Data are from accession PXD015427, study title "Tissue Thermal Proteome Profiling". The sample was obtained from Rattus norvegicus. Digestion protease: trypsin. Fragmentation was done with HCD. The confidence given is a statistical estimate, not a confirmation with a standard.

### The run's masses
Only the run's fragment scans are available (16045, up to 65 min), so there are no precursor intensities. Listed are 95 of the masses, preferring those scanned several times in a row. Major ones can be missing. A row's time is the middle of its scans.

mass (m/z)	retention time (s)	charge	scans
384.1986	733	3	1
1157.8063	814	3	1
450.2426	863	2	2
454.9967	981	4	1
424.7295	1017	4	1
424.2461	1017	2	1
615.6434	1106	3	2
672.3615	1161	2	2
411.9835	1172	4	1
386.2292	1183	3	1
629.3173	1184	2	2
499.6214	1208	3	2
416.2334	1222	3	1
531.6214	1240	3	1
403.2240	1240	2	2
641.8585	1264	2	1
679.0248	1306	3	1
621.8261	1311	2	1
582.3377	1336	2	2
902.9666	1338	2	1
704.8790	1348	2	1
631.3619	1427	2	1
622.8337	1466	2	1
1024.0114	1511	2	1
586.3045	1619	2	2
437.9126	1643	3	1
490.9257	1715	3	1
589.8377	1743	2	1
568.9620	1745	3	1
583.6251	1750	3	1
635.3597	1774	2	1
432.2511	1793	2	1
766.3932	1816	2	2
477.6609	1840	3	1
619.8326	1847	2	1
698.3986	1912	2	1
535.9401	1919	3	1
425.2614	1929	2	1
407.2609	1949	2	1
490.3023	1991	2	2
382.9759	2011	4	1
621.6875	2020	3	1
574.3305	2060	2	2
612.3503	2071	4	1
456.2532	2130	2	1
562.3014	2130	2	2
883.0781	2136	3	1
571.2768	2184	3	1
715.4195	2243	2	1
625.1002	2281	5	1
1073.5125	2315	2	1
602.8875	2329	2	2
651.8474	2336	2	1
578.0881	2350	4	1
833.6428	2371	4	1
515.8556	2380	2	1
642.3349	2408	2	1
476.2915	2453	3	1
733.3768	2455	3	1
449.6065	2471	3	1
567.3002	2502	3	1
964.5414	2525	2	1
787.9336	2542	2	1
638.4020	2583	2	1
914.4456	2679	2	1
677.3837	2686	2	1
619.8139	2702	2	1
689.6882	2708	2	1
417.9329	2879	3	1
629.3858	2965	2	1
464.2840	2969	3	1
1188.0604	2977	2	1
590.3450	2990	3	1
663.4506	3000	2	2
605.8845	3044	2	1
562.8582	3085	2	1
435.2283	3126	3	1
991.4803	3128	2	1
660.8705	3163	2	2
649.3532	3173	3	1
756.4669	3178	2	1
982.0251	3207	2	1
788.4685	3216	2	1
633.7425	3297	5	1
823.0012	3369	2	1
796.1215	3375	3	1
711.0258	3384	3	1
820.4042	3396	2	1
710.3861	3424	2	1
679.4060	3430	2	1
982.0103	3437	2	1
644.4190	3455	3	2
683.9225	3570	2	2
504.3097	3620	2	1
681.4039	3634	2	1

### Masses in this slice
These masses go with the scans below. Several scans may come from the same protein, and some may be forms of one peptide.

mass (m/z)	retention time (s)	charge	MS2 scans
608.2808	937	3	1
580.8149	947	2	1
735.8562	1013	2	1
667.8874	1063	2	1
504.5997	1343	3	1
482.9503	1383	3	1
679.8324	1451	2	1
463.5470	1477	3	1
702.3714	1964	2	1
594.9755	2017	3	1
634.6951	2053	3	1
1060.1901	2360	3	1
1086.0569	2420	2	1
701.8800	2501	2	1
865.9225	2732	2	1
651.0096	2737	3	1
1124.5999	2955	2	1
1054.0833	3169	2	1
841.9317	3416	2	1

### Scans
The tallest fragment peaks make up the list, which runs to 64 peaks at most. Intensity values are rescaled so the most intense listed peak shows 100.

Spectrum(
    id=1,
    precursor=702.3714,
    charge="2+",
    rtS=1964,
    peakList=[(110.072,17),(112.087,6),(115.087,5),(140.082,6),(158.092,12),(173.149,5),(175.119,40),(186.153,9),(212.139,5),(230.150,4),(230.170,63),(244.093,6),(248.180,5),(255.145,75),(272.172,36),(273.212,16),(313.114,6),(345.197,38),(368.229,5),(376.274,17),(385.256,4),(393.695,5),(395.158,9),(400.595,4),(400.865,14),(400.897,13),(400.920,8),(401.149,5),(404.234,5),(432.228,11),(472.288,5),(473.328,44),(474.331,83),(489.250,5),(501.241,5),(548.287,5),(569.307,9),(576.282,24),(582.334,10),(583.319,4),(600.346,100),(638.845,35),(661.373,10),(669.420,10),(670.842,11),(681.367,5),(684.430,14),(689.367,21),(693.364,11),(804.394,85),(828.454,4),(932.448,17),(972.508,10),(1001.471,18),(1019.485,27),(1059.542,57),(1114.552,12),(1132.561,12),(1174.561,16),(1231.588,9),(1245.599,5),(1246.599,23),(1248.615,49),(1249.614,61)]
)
Matched peaks: y1 +R (175.119) | y2 +P (272.172) | y3 +L (385.256) | y4 +S (472.288) | y5 +Q (600.346) | y7 +LD (828.454) | y9 +GS (972.508) | y10 +S (1059.542) | b1 +[+229.1629]-D (345.197) | b2 +S (432.228) | b3 +G (489.250) | b4 +S (576.282) | b5 +L (689.367) | b6 +D (804.394) | b7 +Q (932.448) | b8 +S (1019.485) | b9 +L (1132.561) | y1-NH3 (158.092) | y2-NH3 (255.145) | y3-NH3 (368.229) | y5-H2O (582.334) | y5-NH3 (583.319) | b8-H2O (1001.471) | b9-H2O (1114.552) | a2 (404.234) | a4 (548.287) | a5 (661.373) | parent-H2O²⁺ (693.364) | internal-DQ (244.093) | immonium R-NH3 (112.087) | cleaved tag (230.170)
Best candidate: [+229.1629]-DSGSLDQSLPR - near certain
Source protein: Caspase recruitment domain-containing protein 11 (Card11, A0A8I5ZNJ6)

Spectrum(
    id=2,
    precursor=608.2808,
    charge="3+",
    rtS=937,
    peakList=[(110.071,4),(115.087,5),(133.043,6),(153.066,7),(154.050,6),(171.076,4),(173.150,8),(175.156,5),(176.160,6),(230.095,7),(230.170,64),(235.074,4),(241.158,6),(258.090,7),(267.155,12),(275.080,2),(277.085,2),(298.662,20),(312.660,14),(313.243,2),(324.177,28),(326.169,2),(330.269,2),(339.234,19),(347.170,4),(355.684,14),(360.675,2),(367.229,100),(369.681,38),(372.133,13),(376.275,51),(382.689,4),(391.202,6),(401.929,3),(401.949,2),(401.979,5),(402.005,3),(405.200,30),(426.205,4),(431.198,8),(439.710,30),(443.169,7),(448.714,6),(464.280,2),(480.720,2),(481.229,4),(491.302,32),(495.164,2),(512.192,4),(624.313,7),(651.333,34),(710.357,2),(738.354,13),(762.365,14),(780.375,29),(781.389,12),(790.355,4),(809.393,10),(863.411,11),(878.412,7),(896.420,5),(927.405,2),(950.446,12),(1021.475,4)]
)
Matched peaks: y1 +K[+229.1629] (376.275) | y2 +D (491.302) | y3 +C[+57.0215] (651.333) | y3²⁺ (326.169) | y4 +E (780.375) | y5 +M[+15.9949] (927.405) | b1 +[+229.1629]-H (367.229) | b2 +P (464.280) | b3 +C[+57.0215] (624.313) | b3²⁺ (312.660) | b4 +N (738.354) | b4²⁺ (369.681) | b5 +A (809.393) | b5²⁺ (405.200) | b6 +S (896.420) | b6²⁺ (448.714) | y4-H2O (762.365) | y5-CH4SO (863.411) | y6-CH4SO (950.446) | y7-CH4SO (1021.475) | b4-H2O²⁺ (360.675) | b6-H2O (878.412) | b6-H2O²⁺ (439.710) | a1 (339.234) | a4 (710.357) | internal-PC[+57.0215]-CO (230.095) | internal-SM[+15.9949] (235.074) | internal-PC[+57.0215] (258.090) | internal-C[+57.0215]N (275.080) | internal-M[+15.9949]E (277.085) | internal-PC[+57.0215]N (372.133) | internal-PC[+57.0215]NA (443.169) | immonium H (110.071) | immonium C(cam) (133.043) | cleaved tag (230.170)
Best candidate: [+229.1629]-HPC[+57.0215]NASM[+15.9949]EC[+57.0215]DK[+229.1629] - near certain
Source protein: Zinc finger protein 330 (Zfp330, D3ZSN4)

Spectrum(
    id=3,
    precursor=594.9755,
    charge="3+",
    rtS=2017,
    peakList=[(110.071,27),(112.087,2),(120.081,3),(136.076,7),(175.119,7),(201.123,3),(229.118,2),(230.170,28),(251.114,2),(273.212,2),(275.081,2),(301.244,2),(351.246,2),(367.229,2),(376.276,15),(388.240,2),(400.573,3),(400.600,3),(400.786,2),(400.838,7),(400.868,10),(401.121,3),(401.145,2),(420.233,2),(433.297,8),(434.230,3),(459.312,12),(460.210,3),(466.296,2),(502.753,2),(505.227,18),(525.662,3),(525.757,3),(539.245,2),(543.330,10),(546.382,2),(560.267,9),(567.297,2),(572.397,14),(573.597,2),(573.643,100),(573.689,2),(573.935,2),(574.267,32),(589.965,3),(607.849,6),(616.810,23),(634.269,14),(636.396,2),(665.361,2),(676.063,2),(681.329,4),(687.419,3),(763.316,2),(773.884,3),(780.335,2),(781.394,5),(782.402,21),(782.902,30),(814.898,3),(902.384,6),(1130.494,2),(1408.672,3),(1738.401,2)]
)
Matched peaks: y1 +K[+229.1629] (376.276) | y3 +IM[+15.9949] (636.396) | b2 +[+229.1629]-C[+57.0215]D (505.227) | b3 +E (634.269) | b4 +E (763.316) | b5²⁺ +R (460.210) | b7²⁺ +LD (574.267) | y2-CH4SO (459.312) | y3-CH4SO (572.397) | y4-CH4SO (687.419) | b5-NH3 (902.384) | b7-NH3 (1130.494) | parent-CH4SO³⁺ (573.643) | immonium R-NH3 (112.087) | cleaved tag (230.170)
Best candidate: [+229.1629]-C[+57.0215]DEERLDIM[+15.9949]K[+229.1629] - near certain
Source protein: Dual E2 ubiquitin-conjugating enzyme/E3 ubiquitin-protein ligase BIRC6 (Birc6, A0A0G2JZ53)

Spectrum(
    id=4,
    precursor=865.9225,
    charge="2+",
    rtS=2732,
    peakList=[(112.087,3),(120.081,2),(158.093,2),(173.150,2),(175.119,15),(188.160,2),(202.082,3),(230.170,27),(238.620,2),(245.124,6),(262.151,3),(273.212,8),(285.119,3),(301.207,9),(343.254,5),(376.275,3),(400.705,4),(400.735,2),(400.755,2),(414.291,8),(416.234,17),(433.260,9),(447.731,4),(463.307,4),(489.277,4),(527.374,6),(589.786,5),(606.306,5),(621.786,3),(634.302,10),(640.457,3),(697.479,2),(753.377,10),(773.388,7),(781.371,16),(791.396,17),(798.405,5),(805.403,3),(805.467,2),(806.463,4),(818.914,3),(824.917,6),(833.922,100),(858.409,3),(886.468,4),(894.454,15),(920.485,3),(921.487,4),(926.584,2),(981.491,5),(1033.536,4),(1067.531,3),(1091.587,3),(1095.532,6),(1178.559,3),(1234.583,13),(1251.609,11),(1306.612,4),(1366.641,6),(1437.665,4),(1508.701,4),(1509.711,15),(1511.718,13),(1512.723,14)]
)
Matched peaks: y1 +R (175.119) | y2 +S (262.151) | y4 +QV (489.277) | b1 +[+229.1629]-A (301.207) | b2 +D (416.234) | b3 +W[+31.9898] (634.302) | b4 +F (781.371) | b5 +I (894.454) | b6 +S (981.491) | b7 +N (1095.532) | y1-NH3 (158.093) | y2-NH3 (245.124) | y7-CH4SO (773.388) | y8-CH4SO (886.468) | y9-CH4SO (1033.536) | y10-CH4SO (1251.609) | y11-CH4SO (1366.641) | a1 (273.212) | a3 (606.306) | a4 (753.377) | a7 (1067.531) | parent-CH4SO²⁺ (833.922) | immonium R-NH3 (112.087) | immonium F (120.081) | cleaved tag (230.170)
Best candidate: [+229.1629]-ADW[+31.9898]FISNM[+15.9949]QVSR - very likely
Source protein: Tapasin-related protein (Tapbpl, A6ILT2)

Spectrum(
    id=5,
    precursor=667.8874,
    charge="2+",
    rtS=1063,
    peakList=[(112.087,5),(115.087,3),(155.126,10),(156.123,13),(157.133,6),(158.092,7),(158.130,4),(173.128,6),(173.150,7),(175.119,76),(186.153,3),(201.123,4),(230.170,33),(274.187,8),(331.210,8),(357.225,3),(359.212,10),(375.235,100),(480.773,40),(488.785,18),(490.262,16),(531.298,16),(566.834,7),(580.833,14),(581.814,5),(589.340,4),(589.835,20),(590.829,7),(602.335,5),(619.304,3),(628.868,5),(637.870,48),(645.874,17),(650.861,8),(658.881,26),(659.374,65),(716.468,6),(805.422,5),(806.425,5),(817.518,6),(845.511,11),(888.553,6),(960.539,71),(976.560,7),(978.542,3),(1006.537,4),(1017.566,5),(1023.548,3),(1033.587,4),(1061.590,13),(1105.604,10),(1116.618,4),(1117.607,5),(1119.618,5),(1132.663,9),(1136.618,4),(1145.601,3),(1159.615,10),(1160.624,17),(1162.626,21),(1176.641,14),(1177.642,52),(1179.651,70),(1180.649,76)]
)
Matched peaks: y1 +R (175.119) | y2 +V (274.187) | y3 +T (375.235) | y4 +D (490.262) | y5 +E (619.304) | y6 +K[+229.1629] (976.560) | y6²⁺ (488.785) | b1 +[+229.1629]-E (359.212) | b2 +K[+229.1629] (716.468) | b3 +E (845.511) | b4 +D (960.539) | b4²⁺ (480.773) | b5 +T (1061.590) | b5²⁺ (531.298) | b6²⁺ +V (580.833) | y1-NH3 (158.092) | y3-H2O (357.225) | a3 (817.518) | a5 (1033.587) | parent-H2O²⁺ (658.881) | parent-NH3²⁺ (659.374) | internal-TV-CO (173.128) | internal-TV (201.123) | internal-K[+229.1629]ED (602.335) | immonium R-NH3 (112.087) | cleaved tag (230.170)
Best candidate: [+229.1629]-EK[+229.1629]EDTVR - near certain
Source protein: Epidermal growth factor receptor pathway substrate 15 (Eps15, A0A8I5YC99)

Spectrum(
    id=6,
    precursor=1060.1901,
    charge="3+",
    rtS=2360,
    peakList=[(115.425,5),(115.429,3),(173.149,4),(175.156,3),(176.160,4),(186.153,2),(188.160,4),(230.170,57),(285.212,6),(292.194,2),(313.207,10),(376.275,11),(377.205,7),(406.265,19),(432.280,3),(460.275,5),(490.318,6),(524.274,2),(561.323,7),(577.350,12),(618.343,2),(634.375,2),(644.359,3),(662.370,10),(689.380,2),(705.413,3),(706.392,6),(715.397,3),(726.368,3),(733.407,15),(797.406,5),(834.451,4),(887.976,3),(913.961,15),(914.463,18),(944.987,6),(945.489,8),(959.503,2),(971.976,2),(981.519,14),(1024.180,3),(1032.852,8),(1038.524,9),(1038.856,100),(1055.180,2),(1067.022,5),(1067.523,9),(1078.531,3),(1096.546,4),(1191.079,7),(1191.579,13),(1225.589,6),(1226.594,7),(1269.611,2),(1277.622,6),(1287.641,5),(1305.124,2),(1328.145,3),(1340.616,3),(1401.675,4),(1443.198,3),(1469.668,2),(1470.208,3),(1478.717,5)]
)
Matched peaks: y1 +K[+229.1629] (376.275) | y2 +N (490.318) | y3 +S (577.350) | y4 +E (706.392) | y5 +Q (834.451) | y6 +F (981.519) | y7 +D (1096.546) | y8 +E (1225.589) | y9 +D (1340.616) | y10 +E (1469.668) | y11²⁺ +K[+229.1629] (913.961) | y16²⁺ (1191.079) | y17²⁺ +A (1226.594) | b1 +[+229.1629]-M[+15.9949] (377.205) | b2 +F (524.274) | b4 +TT (726.368) | b5 +A (797.406) | y7-H2O (1078.531) | b2-CH4SO (460.275) | b3-CH4SO (561.323) | b4-CH4SO (662.370) | b5-CH4SO (733.407) | b7-CH4SO (959.503) | b10-CH4SO (1287.641) | parent-CH4SO³⁺ (1038.524) | cleaved tag (230.170) | y11²⁺ isotope (914.463) | parent-CH4SO³⁺ isotope (1038.856) | y16²⁺ isotope (1191.579)
Best candidate: [+229.1629]-M[+15.9949]FTTAPENVDK[+229.1629]EDEDFQESNK[+229.1629] as its M+1 isotope - near certain
Source protein: Ceruloplasmin (Cp, P13635)

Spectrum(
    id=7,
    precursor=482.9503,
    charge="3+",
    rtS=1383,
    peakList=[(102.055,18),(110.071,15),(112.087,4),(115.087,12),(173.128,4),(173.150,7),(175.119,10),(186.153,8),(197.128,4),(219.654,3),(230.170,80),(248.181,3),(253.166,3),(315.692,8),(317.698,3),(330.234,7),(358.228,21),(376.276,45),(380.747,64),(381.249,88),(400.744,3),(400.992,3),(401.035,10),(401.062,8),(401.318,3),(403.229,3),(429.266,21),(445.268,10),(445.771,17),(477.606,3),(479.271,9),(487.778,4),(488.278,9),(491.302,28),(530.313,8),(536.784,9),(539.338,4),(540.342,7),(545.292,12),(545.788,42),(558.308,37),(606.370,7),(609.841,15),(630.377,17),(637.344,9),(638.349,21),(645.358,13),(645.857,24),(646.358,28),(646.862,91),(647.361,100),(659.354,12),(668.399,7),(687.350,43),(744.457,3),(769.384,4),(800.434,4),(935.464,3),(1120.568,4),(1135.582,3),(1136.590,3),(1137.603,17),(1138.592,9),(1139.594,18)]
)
Matched peaks: y1 +K[+229.1629] (376.276) | y2 +D (491.302) | y4²⁺ +LR (380.747) | y5²⁺ +E (445.268) | b1 +[+229.1629]-Q (358.228) | b2 +A (429.266) | b3 +E (558.308) | b4 +E (687.350) | b5 +L (800.434) | y3-NH3 (630.377) | y3-NH3²⁺ (315.692) | a1 (330.234) | a3 (530.313) | a4 (659.354) | immonium E (102.055) | immonium R-NH3 (112.087) | cleaved tag (230.170)
Best candidate: [+229.1629]-QAEELRDK[+229.1629] - very likely
Source protein: Caspase recruitment domain-containing protein 11 (Card11, A0A8I5ZNJ6)

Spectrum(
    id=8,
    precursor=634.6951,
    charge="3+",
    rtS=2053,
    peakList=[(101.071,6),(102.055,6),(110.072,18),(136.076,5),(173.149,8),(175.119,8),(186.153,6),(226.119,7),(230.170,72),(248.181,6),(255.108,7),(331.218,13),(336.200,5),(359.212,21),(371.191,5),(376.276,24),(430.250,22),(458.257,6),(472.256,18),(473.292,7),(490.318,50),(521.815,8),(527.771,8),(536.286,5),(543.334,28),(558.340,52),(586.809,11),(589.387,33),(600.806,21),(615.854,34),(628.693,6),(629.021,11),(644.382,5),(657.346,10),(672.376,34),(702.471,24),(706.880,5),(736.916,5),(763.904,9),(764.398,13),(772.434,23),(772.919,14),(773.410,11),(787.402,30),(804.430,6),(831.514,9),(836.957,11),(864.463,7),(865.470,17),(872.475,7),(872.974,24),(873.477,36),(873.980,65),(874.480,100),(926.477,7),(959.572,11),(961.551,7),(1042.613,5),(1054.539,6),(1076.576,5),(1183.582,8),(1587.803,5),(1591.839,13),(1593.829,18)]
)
Matched peaks: y1 +K[+229.1629] (376.276) | y2 +N (490.318) | y3 +V (589.387) | y4 +L (702.471) | y5 +E (831.514) | y6 +Q (959.572) | y7²⁺ +R (558.340) | y8²⁺ +D (615.854) | y10²⁺ +LE (736.916) | y11²⁺ +A (772.434) | b1 +[+229.1629]-E (359.212) | b2 +A (430.250) | b3 +L (543.334) | b4 +E (672.376) | b5 +D (787.402) | b6²⁺ +R (472.256) | b7²⁺ +Q (536.286) | b8²⁺ +E (600.806) | b9²⁺ +L (657.346) | b10²⁺ +V (706.880) | b11²⁺ +N (763.904) | y2-NH3 (473.292) | b6-NH3 (926.477) | b7-NH3 (1054.539) | b7-NH3²⁺ (527.771) | b8-NH3 (1183.582) | a1 (331.218) | a4 (644.382) | parent-H2O³⁺ (628.693) | parent-NH3³⁺ (629.021) | internal-QEL (371.191) | immonium Q (101.071) | immonium E (102.055) | cleaved tag (230.170)
Best candidate: [+229.1629]-EALEDRQELVNK[+229.1629] - near certain
Source protein: Caspase recruitment domain-containing protein 11 (Card11, A0A8I5ZNJ6)

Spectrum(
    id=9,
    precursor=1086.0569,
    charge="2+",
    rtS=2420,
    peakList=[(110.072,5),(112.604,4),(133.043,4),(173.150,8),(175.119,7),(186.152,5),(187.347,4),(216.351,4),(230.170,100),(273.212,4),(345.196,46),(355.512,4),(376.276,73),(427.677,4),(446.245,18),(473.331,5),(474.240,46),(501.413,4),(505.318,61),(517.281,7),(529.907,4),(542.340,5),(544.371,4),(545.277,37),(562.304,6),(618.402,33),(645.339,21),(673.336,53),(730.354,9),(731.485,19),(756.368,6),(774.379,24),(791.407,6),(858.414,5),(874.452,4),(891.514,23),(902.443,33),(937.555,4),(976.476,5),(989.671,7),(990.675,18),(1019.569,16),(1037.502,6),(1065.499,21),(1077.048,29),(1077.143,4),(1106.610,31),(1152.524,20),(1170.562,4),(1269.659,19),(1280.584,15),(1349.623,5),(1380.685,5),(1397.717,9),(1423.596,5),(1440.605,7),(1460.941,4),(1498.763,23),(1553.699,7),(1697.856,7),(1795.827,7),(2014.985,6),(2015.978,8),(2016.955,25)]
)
Matched peaks: y1 +K[+229.1629] (376.276) | y2 +E (505.318) | y3 +I (618.402) | y4 +L (731.485) | y5 +C[+57.0215] (891.514) | y6 +Q (1019.569) | y7 +S (1106.610) | y8 +Y (1269.659) | y9 +Q (1397.717) | y10 +T (1498.763) | y12 +AQ (1697.856) | b1 +[+229.1629]-D (345.196) | b2 +E (474.240) | b3 +A (545.277) | b4 +Q (673.336) | b5 +T (774.379) | b6 +Q (902.443) | b7 +Y (1065.499) | b8 +S (1152.524) | b9 +Q (1280.584) | b10 +C[+57.0215] (1440.605) | b11 +L (1553.699) | b13 +IE (1795.827) | y9-NH3 (1380.685) | b5-H2O (756.368) | b10-NH3 (1423.596) | a2 (446.245) | a3 (517.281) | a4 (645.339) | a7 (1037.502) | parent-H2O²⁺ (1077.048) | immonium C(cam) (133.043) | cleaved tag (230.170)
Best candidate: [+229.1629]-DEAQTQYSQC[+57.0215]LIEK[+229.1629] - near certain
Source protein: Caspase recruitment domain-containing protein 11 (Card11, A0A8I5ZNJ6)

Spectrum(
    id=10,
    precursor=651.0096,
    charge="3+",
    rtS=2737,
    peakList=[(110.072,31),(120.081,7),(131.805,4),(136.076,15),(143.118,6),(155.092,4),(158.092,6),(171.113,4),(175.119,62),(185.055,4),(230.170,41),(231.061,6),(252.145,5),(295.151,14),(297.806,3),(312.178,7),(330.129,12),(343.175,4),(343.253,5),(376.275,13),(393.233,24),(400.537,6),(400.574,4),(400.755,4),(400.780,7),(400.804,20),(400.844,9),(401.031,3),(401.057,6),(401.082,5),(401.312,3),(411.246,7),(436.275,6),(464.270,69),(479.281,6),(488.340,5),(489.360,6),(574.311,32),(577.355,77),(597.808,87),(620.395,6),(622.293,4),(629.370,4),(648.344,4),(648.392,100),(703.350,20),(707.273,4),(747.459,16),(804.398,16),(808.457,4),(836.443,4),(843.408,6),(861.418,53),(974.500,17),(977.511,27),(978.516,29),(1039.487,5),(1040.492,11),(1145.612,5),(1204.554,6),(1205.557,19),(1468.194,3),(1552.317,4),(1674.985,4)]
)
Matched peaks: no ion series assigned
Best candidate: unassigned

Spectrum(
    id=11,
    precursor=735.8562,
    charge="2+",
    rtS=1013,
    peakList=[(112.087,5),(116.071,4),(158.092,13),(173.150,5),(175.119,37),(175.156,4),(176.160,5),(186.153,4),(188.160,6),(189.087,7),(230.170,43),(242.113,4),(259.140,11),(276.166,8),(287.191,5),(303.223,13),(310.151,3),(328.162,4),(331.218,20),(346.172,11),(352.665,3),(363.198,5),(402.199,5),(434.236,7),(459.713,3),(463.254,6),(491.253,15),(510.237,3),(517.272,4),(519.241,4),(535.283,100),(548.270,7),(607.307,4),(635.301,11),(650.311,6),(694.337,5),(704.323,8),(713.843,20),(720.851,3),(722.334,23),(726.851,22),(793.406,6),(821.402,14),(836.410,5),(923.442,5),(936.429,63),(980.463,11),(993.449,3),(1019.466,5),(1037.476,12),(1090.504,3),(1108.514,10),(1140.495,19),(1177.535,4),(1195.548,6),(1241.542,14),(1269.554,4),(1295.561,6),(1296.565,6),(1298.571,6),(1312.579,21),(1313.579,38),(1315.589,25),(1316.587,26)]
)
Matched peaks: y1 +R (175.119) | y2 +T (276.166) | y3 +S (363.198) | y4 +A (434.236) | y5 +T (535.283) | y6 +D (650.311) | y8 +SV (836.410) | y9 +S (923.442) | y10 +G (980.463) | y11 +C[+57.0215] (1140.495) | b1 +[+229.1629]-T (331.218) | b2 +C[+57.0215] (491.253) | b3 +G (548.270) | b4 +S (635.301) | b5 +S (722.334) | b6 +V (821.402) | b7 +D (936.429) | b8 +T (1037.476) | b9 +A (1108.514) | b10 +S (1195.548) | y1-NH3 (158.092) | y2-NH3 (259.140) | y3-NH3 (346.172) | y5-H2O (517.272) | b5-H2O (704.323) | b8-H2O (1019.466) | b9-H2O (1090.504) | b10-H2O (1177.535) | a1 (303.223) | a2 (463.254) | a4 (607.307) | a5 (694.337) | a6 (793.406) | parent-H2O²⁺ (726.851) | internal-ST (189.087) | immonium R-NH3 (112.087) | cleaved tag (230.170)
Best candidate: [+229.1629]-TC[+57.0215]GSSVDTASTR - near certain
Source protein: Pantetheinase (Vnn1, F7FPD6)

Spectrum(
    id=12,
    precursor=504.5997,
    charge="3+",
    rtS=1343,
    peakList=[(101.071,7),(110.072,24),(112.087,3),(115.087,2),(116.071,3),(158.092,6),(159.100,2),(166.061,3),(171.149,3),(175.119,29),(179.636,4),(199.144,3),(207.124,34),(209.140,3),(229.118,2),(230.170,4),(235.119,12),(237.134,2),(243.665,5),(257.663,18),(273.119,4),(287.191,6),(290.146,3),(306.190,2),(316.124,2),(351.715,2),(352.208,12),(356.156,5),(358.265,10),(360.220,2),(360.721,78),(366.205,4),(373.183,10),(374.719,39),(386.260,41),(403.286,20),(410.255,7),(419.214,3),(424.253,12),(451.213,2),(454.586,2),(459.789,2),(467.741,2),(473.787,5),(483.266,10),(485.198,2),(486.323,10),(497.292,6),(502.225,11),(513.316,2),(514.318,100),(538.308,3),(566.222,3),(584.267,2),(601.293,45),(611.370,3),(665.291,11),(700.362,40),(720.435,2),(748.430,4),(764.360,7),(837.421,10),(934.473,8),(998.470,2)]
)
Matched peaks: y1 +R (175.119) | y2 +D (290.146) | y4 +EM[+15.9949] (566.222) | y5 +V (665.291) | y6 +V (764.360) | y7²⁺ +H (451.213) | y8 +P (998.470) | b1 +[+229.1629]-G (287.191) | b2 +V (386.260) | b3 +Q (514.318) | b4 +P (611.370) | b5 +H (748.430) | b5²⁺ (374.719) | b6²⁺ +V (424.253) | b7²⁺ +V (473.787) | b8²⁺ +E (538.308) | y1-NH3 (158.092) | y2-NH3 (273.119) | y3-CH4SO (373.183) | y4-CH4SO (502.225) | y5-CH4SO (601.293) | y6-CH4SO (700.362) | y7-CH4SO (837.421) | y7-CH4SO²⁺ (419.214) | y8-CH4SO (934.473) | b3-NH3 (497.292) | b5-NH3²⁺ (366.205) | a2 (358.265) | a3 (486.323) | a5 (720.435) | parent-CH4SO³⁺ (483.266) | internal-VV-CO (171.149) | internal-VV (199.144) | internal-PH-CO (207.124) | internal-HV-CO (209.140) | internal-VE (229.118) | internal-PH (235.119) | internal-HV (237.134) | immonium Q (101.071) | immonium H (110.072) | immonium R-NH3 (112.087) | cleaved tag (230.170)
Best candidate: [+229.1629]-GVQPHVVEM[+15.9949]DR - near certain
Source protein: Lasp-2 (Nebl, A6JM82)

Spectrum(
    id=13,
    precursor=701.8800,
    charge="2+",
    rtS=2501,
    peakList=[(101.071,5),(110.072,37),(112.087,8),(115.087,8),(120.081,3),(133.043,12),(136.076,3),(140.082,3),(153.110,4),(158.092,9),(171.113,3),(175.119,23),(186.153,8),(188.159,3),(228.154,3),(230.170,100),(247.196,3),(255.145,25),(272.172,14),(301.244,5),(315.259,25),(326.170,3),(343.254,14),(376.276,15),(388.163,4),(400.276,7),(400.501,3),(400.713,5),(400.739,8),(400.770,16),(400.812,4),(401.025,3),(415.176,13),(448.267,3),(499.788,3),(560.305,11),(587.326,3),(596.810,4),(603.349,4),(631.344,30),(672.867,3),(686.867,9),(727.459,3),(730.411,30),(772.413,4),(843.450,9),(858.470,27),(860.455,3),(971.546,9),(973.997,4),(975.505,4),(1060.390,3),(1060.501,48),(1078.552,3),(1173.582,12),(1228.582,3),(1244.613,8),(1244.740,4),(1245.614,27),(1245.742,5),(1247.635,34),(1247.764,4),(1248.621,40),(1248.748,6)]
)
Matched peaks: y1 +R (175.119) | y2 +P (272.172) | y6 (772.413) | y7 +A (843.450) | y9 +GC[+57.0215] (1060.501) | b1 +[+229.1629]-I (343.254) | b2 +G (400.276) | b3 +C[+57.0215] (560.305) | b4 +A (631.344) | b5 +V (730.411) | b6 +Q (858.470) | b7 +L (971.546) | y1-NH3 (158.092) | y2-NH3 (255.145) | y3-NH3 (415.176) | a1 (315.259) | a4 (603.349) | internal-GC[+57.0215]AV (388.163) | immonium Q (101.071) | immonium R-NH3 (112.087) | immonium C(cam) (133.043) | cleaved tag (230.170)
Best candidate: [+229.1629]-IGC[+57.0215]AVQLC[+57.0215]PR - near certain
Source protein: GLI pathogenesis-related 1 (Glipr1, A6IGI2)

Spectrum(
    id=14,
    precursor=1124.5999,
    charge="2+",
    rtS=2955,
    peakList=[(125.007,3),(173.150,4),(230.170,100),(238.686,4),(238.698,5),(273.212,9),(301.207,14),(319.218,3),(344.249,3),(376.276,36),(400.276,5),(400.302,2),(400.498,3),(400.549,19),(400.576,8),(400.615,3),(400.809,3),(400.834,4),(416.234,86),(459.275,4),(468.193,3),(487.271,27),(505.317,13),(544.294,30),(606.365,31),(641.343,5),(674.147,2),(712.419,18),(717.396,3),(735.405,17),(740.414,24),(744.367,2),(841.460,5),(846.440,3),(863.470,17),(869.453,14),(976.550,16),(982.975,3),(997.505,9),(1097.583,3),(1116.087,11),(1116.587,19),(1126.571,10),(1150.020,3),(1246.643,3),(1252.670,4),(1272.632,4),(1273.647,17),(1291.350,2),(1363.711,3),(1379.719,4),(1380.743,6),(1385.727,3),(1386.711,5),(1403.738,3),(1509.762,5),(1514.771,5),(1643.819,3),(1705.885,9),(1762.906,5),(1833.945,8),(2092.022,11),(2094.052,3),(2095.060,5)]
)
Matched peaks: y1 +K[+229.1629] (376.276) | y2 +E (505.317) | y3 +T (606.365) | y4 +E (735.405) | y5 +Q (863.470) | y6 +L (976.550) | y9 +QQF (1379.719) | b1 +[+229.1629]-A (301.207) | b2 +D (416.234) | b3 +A (487.271) | b4 +G (544.294) | b5 +P (641.343) | b6 +V (740.414) | b7 +E (869.453) | b8 +Q (997.505) | b10 +QF (1272.632) | b11 +L (1385.727) | y4-H2O (717.396) | y5-NH3 (846.440) | a1 (273.212) | a3 (459.275) | a6 (712.419) | a7 (841.460) | parent-NH3²⁺ (1116.087) | cleaved tag (230.170) | parent-NH3²⁺ isotope (1116.587)
Best candidate: [+229.1629]-ADAGPVEQQFLQETEK[+229.1629] - near certain
Source protein: RCG41048, isoform CRA_a (Akap9, A6K272)

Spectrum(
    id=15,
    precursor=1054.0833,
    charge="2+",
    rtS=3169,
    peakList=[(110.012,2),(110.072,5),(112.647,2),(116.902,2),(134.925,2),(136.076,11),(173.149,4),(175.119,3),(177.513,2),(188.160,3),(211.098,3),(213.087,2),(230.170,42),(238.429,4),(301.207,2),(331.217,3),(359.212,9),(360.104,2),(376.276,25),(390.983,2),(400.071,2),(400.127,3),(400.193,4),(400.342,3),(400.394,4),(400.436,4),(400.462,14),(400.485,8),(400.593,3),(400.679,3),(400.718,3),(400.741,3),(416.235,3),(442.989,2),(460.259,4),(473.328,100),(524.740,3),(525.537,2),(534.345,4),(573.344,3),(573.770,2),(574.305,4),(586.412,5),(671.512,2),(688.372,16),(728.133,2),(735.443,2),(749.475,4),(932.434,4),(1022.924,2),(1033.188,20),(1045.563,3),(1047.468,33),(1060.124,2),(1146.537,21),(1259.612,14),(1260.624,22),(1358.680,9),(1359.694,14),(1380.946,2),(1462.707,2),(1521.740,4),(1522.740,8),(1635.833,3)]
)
Matched peaks: y1 +K[+229.1629] (376.276) | y2 +P (473.328) | y3 +I (586.412) | y4 +Y (749.475) | b1 +[+229.1629]-E (359.212) | b2 +T (460.259) | b3 +L (573.344) | b4 +D (688.372) | b6 +ED (932.434) | b7 +D (1047.468) | b8 +V (1146.537) | b9 +L (1259.612) | b10 +V (1358.680) | b11 +Y (1521.740) | a1 (331.217) | parent-NH3²⁺ (1045.563) | internal-DED (360.104) | immonium Y (136.076) | cleaved tag (230.170) | b10 isotope (1359.694)
Best candidate: [+229.1629]-ETLDEDDVLVYIPK[+229.1629] - near certain
Source protein: Plasminogen activator inhibitor 2 type A (Serpinb2, P29524)

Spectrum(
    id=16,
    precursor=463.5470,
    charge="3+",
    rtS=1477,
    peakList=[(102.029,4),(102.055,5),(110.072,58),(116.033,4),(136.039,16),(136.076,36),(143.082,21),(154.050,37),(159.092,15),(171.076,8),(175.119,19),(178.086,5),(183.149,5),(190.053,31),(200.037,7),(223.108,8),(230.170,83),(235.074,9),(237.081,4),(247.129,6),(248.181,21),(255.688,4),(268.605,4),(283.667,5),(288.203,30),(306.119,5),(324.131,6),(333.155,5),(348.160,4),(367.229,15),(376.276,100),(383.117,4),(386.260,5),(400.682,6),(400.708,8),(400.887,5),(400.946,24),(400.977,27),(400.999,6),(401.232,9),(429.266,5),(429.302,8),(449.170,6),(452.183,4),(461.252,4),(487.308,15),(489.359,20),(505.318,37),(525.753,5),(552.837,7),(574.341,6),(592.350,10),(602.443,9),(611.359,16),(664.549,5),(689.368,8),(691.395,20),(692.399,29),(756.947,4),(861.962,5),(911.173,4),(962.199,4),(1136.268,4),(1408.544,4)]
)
Matched peaks: no ion series assigned
Best candidate: none found

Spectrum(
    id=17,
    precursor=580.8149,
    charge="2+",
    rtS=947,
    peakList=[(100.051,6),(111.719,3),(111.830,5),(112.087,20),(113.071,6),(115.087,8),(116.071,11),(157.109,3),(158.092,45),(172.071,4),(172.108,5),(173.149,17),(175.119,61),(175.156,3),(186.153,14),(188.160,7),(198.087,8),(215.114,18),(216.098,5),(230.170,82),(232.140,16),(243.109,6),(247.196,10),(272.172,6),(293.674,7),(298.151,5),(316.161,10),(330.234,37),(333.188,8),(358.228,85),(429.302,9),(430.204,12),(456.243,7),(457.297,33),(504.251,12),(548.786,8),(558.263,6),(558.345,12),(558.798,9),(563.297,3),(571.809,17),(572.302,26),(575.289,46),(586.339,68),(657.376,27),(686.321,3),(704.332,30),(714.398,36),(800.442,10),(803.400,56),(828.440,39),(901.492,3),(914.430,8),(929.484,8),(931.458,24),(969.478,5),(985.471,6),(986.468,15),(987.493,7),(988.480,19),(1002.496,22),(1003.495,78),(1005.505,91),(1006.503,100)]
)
Matched peaks: y1 +R (175.119) | y2 +G (232.140) | y3 +T (333.188) | y5 +GN (504.251) | y6 +A (575.289) | y7 +E (704.332) | y8 +V (803.400) | b1 +[+229.1629]-Q (358.228) | b2 +V (457.297) | b3 +E (586.339) | b4 +A (657.376) | b5 +G (714.398) | b6 +N (828.440) | b7 +T (929.484) | y1-H2O (157.109) | y1-NH3 (158.092) | y2-NH3 (215.114) | y3-NH3 (316.161) | y4-NH3 (430.204) | y6-NH3 (558.263) | y7-H2O (686.321) | b8-NH3 (969.478) | a1 (330.234) | a2 (429.302) | a3 (558.345) | a6 (800.442) | a7 (901.492) | parent-H2O²⁺ (571.809) | parent-NH3²⁺ (572.302) | internal-GN (172.071) | internal-NT-H2O (198.087) | internal-NT (216.098) | internal-AGN (243.109) | immonium R-NH3 (112.087) | cleaved tag (230.170)
Best candidate: [+229.1629]-QVEAGNTGR - near certain
Source protein: Epidermal growth factor receptor pathway substrate 15 (Eps15, A0A8I5YC99)

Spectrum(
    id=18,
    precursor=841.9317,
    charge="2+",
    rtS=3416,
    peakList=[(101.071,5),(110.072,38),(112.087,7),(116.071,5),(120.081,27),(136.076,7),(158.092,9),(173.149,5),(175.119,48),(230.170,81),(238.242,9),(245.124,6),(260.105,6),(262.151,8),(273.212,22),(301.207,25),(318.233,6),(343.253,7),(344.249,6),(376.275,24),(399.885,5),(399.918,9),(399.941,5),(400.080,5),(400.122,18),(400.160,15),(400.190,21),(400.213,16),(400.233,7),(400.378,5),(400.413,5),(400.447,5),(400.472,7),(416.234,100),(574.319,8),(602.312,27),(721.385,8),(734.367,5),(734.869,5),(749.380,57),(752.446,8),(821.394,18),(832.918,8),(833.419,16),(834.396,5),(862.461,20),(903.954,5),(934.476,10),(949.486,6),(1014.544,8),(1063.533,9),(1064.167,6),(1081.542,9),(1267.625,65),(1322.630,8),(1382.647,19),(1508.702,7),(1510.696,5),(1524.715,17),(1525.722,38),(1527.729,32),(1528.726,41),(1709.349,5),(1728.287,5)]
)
Compared with scan 4, the neutral mass is about 47.98 Da lighter. The peaks in common include that scan's b1, b2, y1 and y2.
Matched peaks: y1 +R (175.119) | y2 +S (262.151) | y6 (734.367) | y7 +S (821.394) | y8 +I (934.476) | y9 +F (1081.542) | y10 +W (1267.625) | y11 +D (1382.647) | b1 +[+229.1629]-A (301.207) | b2 +D (416.234) | b3 +W (602.312) | b4 +F (749.380) | b5 +I (862.461) | b6 +S (949.486) | b7 +N (1063.533) | b9 +MQ (1322.630) | y1-NH3 (158.092) | y2-NH3 (245.124) | a1 (273.212) | a3 (574.319) | a4 (721.385) | parent-H2O²⁺ (832.918) | parent-NH3²⁺ (833.419) | internal-MQ (260.105) | immonium Q (101.071) | immonium R-NH3 (112.087) | immonium F (120.081) | cleaved tag (230.170)
Best candidate: [+229.1629]-ADWFISNMQVSR - near certain
Source protein: Tapasin-related protein (Tapbpl, A6ILT2)

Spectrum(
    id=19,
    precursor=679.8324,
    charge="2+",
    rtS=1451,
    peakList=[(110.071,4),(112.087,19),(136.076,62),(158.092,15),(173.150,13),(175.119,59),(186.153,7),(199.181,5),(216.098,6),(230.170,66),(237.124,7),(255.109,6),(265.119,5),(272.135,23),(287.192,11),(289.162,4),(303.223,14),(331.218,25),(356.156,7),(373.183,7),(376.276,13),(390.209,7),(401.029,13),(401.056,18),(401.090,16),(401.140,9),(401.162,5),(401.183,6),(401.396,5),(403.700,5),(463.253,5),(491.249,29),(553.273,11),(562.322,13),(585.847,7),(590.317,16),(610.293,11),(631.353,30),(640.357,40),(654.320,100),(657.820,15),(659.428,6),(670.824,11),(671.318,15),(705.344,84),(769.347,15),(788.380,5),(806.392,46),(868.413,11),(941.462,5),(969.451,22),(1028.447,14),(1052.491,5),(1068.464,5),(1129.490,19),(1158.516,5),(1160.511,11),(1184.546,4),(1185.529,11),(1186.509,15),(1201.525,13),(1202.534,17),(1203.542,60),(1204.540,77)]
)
Matched peaks: y1 +R (175.119) | y2 +N (289.162) | y3 +T (390.209) | y4 +Y (553.273) | y5 +T (654.320) | y6 +D (769.347) | y7 +V (868.413) | y8 +C[+57.0215] (1028.447) | b1 +[+229.1629]-T (331.218) | b2 +C[+57.0215] (491.249) | b3 +V (590.317) | b4 +D (705.344) | b5 +T (806.392) | b6 +Y (969.451) | b8 +TN (1184.546) | y1-NH3 (158.092) | y2-NH3 (272.135) | y3-NH3 (373.183) | b5-H2O (788.380) | b7-H2O (1052.491) | a1 (303.223) | a2 (463.253) | a3 (562.322) | a6 (941.462) | parent-H2O²⁺ (670.824) | parent-NH3²⁺ (671.318) | internal-TN (216.098) | internal-TY-CO (237.124) | internal-TY (265.119) | immonium R-NH3 (112.087) | immonium Y (136.076) | cleaved tag (230.170)
Best candidate: [+229.1629]-TC[+57.0215]VDTYTNR - near certain
Source protein: Dual E2 ubiquitin-conjugating enzyme/E3 ubiquitin-protein ligase BIRC6 (Birc6, A0A0G2JZ53)

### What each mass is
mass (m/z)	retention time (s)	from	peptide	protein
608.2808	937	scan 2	[+229.1629]-HPC[+57.0215]NASM[+15.9949]EC[+57.0215]DK[+229.1629]	Zfp330
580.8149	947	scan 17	[+229.1629]-QVEAGNTGR	Eps15
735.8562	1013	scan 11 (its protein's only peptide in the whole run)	[+229.1629]-TC[+57.0215]GSSVDTASTR	Vnn1 (rests on one peptide)
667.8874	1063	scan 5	[+229.1629]-EK[+229.1629]EDTVR	Eps15
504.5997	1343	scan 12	[+229.1629]-GVQPHVVEM[+15.9949]DR	Nebl
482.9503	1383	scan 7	[+229.1629]-QAEELRDK[+229.1629]	Card11
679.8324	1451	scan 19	[+229.1629]-TC[+57.0215]VDTYTNR	Birc6
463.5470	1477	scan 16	no label	-
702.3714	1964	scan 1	[+229.1629]-DSGSLDQSLPR	Card11
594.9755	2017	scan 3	[+229.1629]-C[+57.0215]DEERLDIM[+15.9949]K[+229.1629]	Birc6
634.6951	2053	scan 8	[+229.1629]-EALEDRQELVNK[+229.1629]	Card11
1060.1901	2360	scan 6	[+229.1629]-M[+15.9949]FTTAPENVDK[+229.1629]EDEDFQESNK[+229.1629] as its M+1 isotope	Cp
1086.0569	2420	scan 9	[+229.1629]-DEAQTQYSQC[+57.0215]LIEK[+229.1629]	Card11
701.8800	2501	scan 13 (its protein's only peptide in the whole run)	[+229.1629]-IGC[+57.0215]AVQLC[+57.0215]PR	Glipr1 (rests on one peptide)
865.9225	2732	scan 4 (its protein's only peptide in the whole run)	[+229.1629]-ADW[+31.9898]FISNM[+15.9949]QVSR	Tapbpl (rests on one peptide)
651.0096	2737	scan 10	no label	-
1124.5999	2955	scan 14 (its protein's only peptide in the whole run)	[+229.1629]-ADAGPVEQQFLQETEK[+229.1629]	Akap9 (rests on one peptide)
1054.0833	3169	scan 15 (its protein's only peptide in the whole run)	[+229.1629]-ETLDEDDVLVYIPK[+229.1629]	Serpinb2 (rests on one peptide)
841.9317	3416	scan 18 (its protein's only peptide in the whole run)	[+229.1629]-ADWFISNMQVSR	Tapbpl (rests on one peptide)

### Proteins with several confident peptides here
- Scans 1, 7, 8 and 9: 4 peptides of Caspase recruitment domain-containing protein 11 (Card11, A0A8I5ZNJ6). These scans cover residues 311-322, 332-339, 387-400 and 441-451 of its 1154 residues.
- Scans 3 and 19: 2 peptides of Dual E2 ubiquitin-conjugating enzyme/E3 ubiquitin-protein ligase BIRC6 (Birc6, A0A0G2JZ53). These scans cover residues 4534-4542 and 4693-4702 of its 4949 residues.
- Scans 5 and 17: 2 peptides of Epidermal growth factor receptor pathway substrate 15 (Eps15, A0A8I5YC99). These scans cover residues 25-33 and 394-400 of its 933 residues.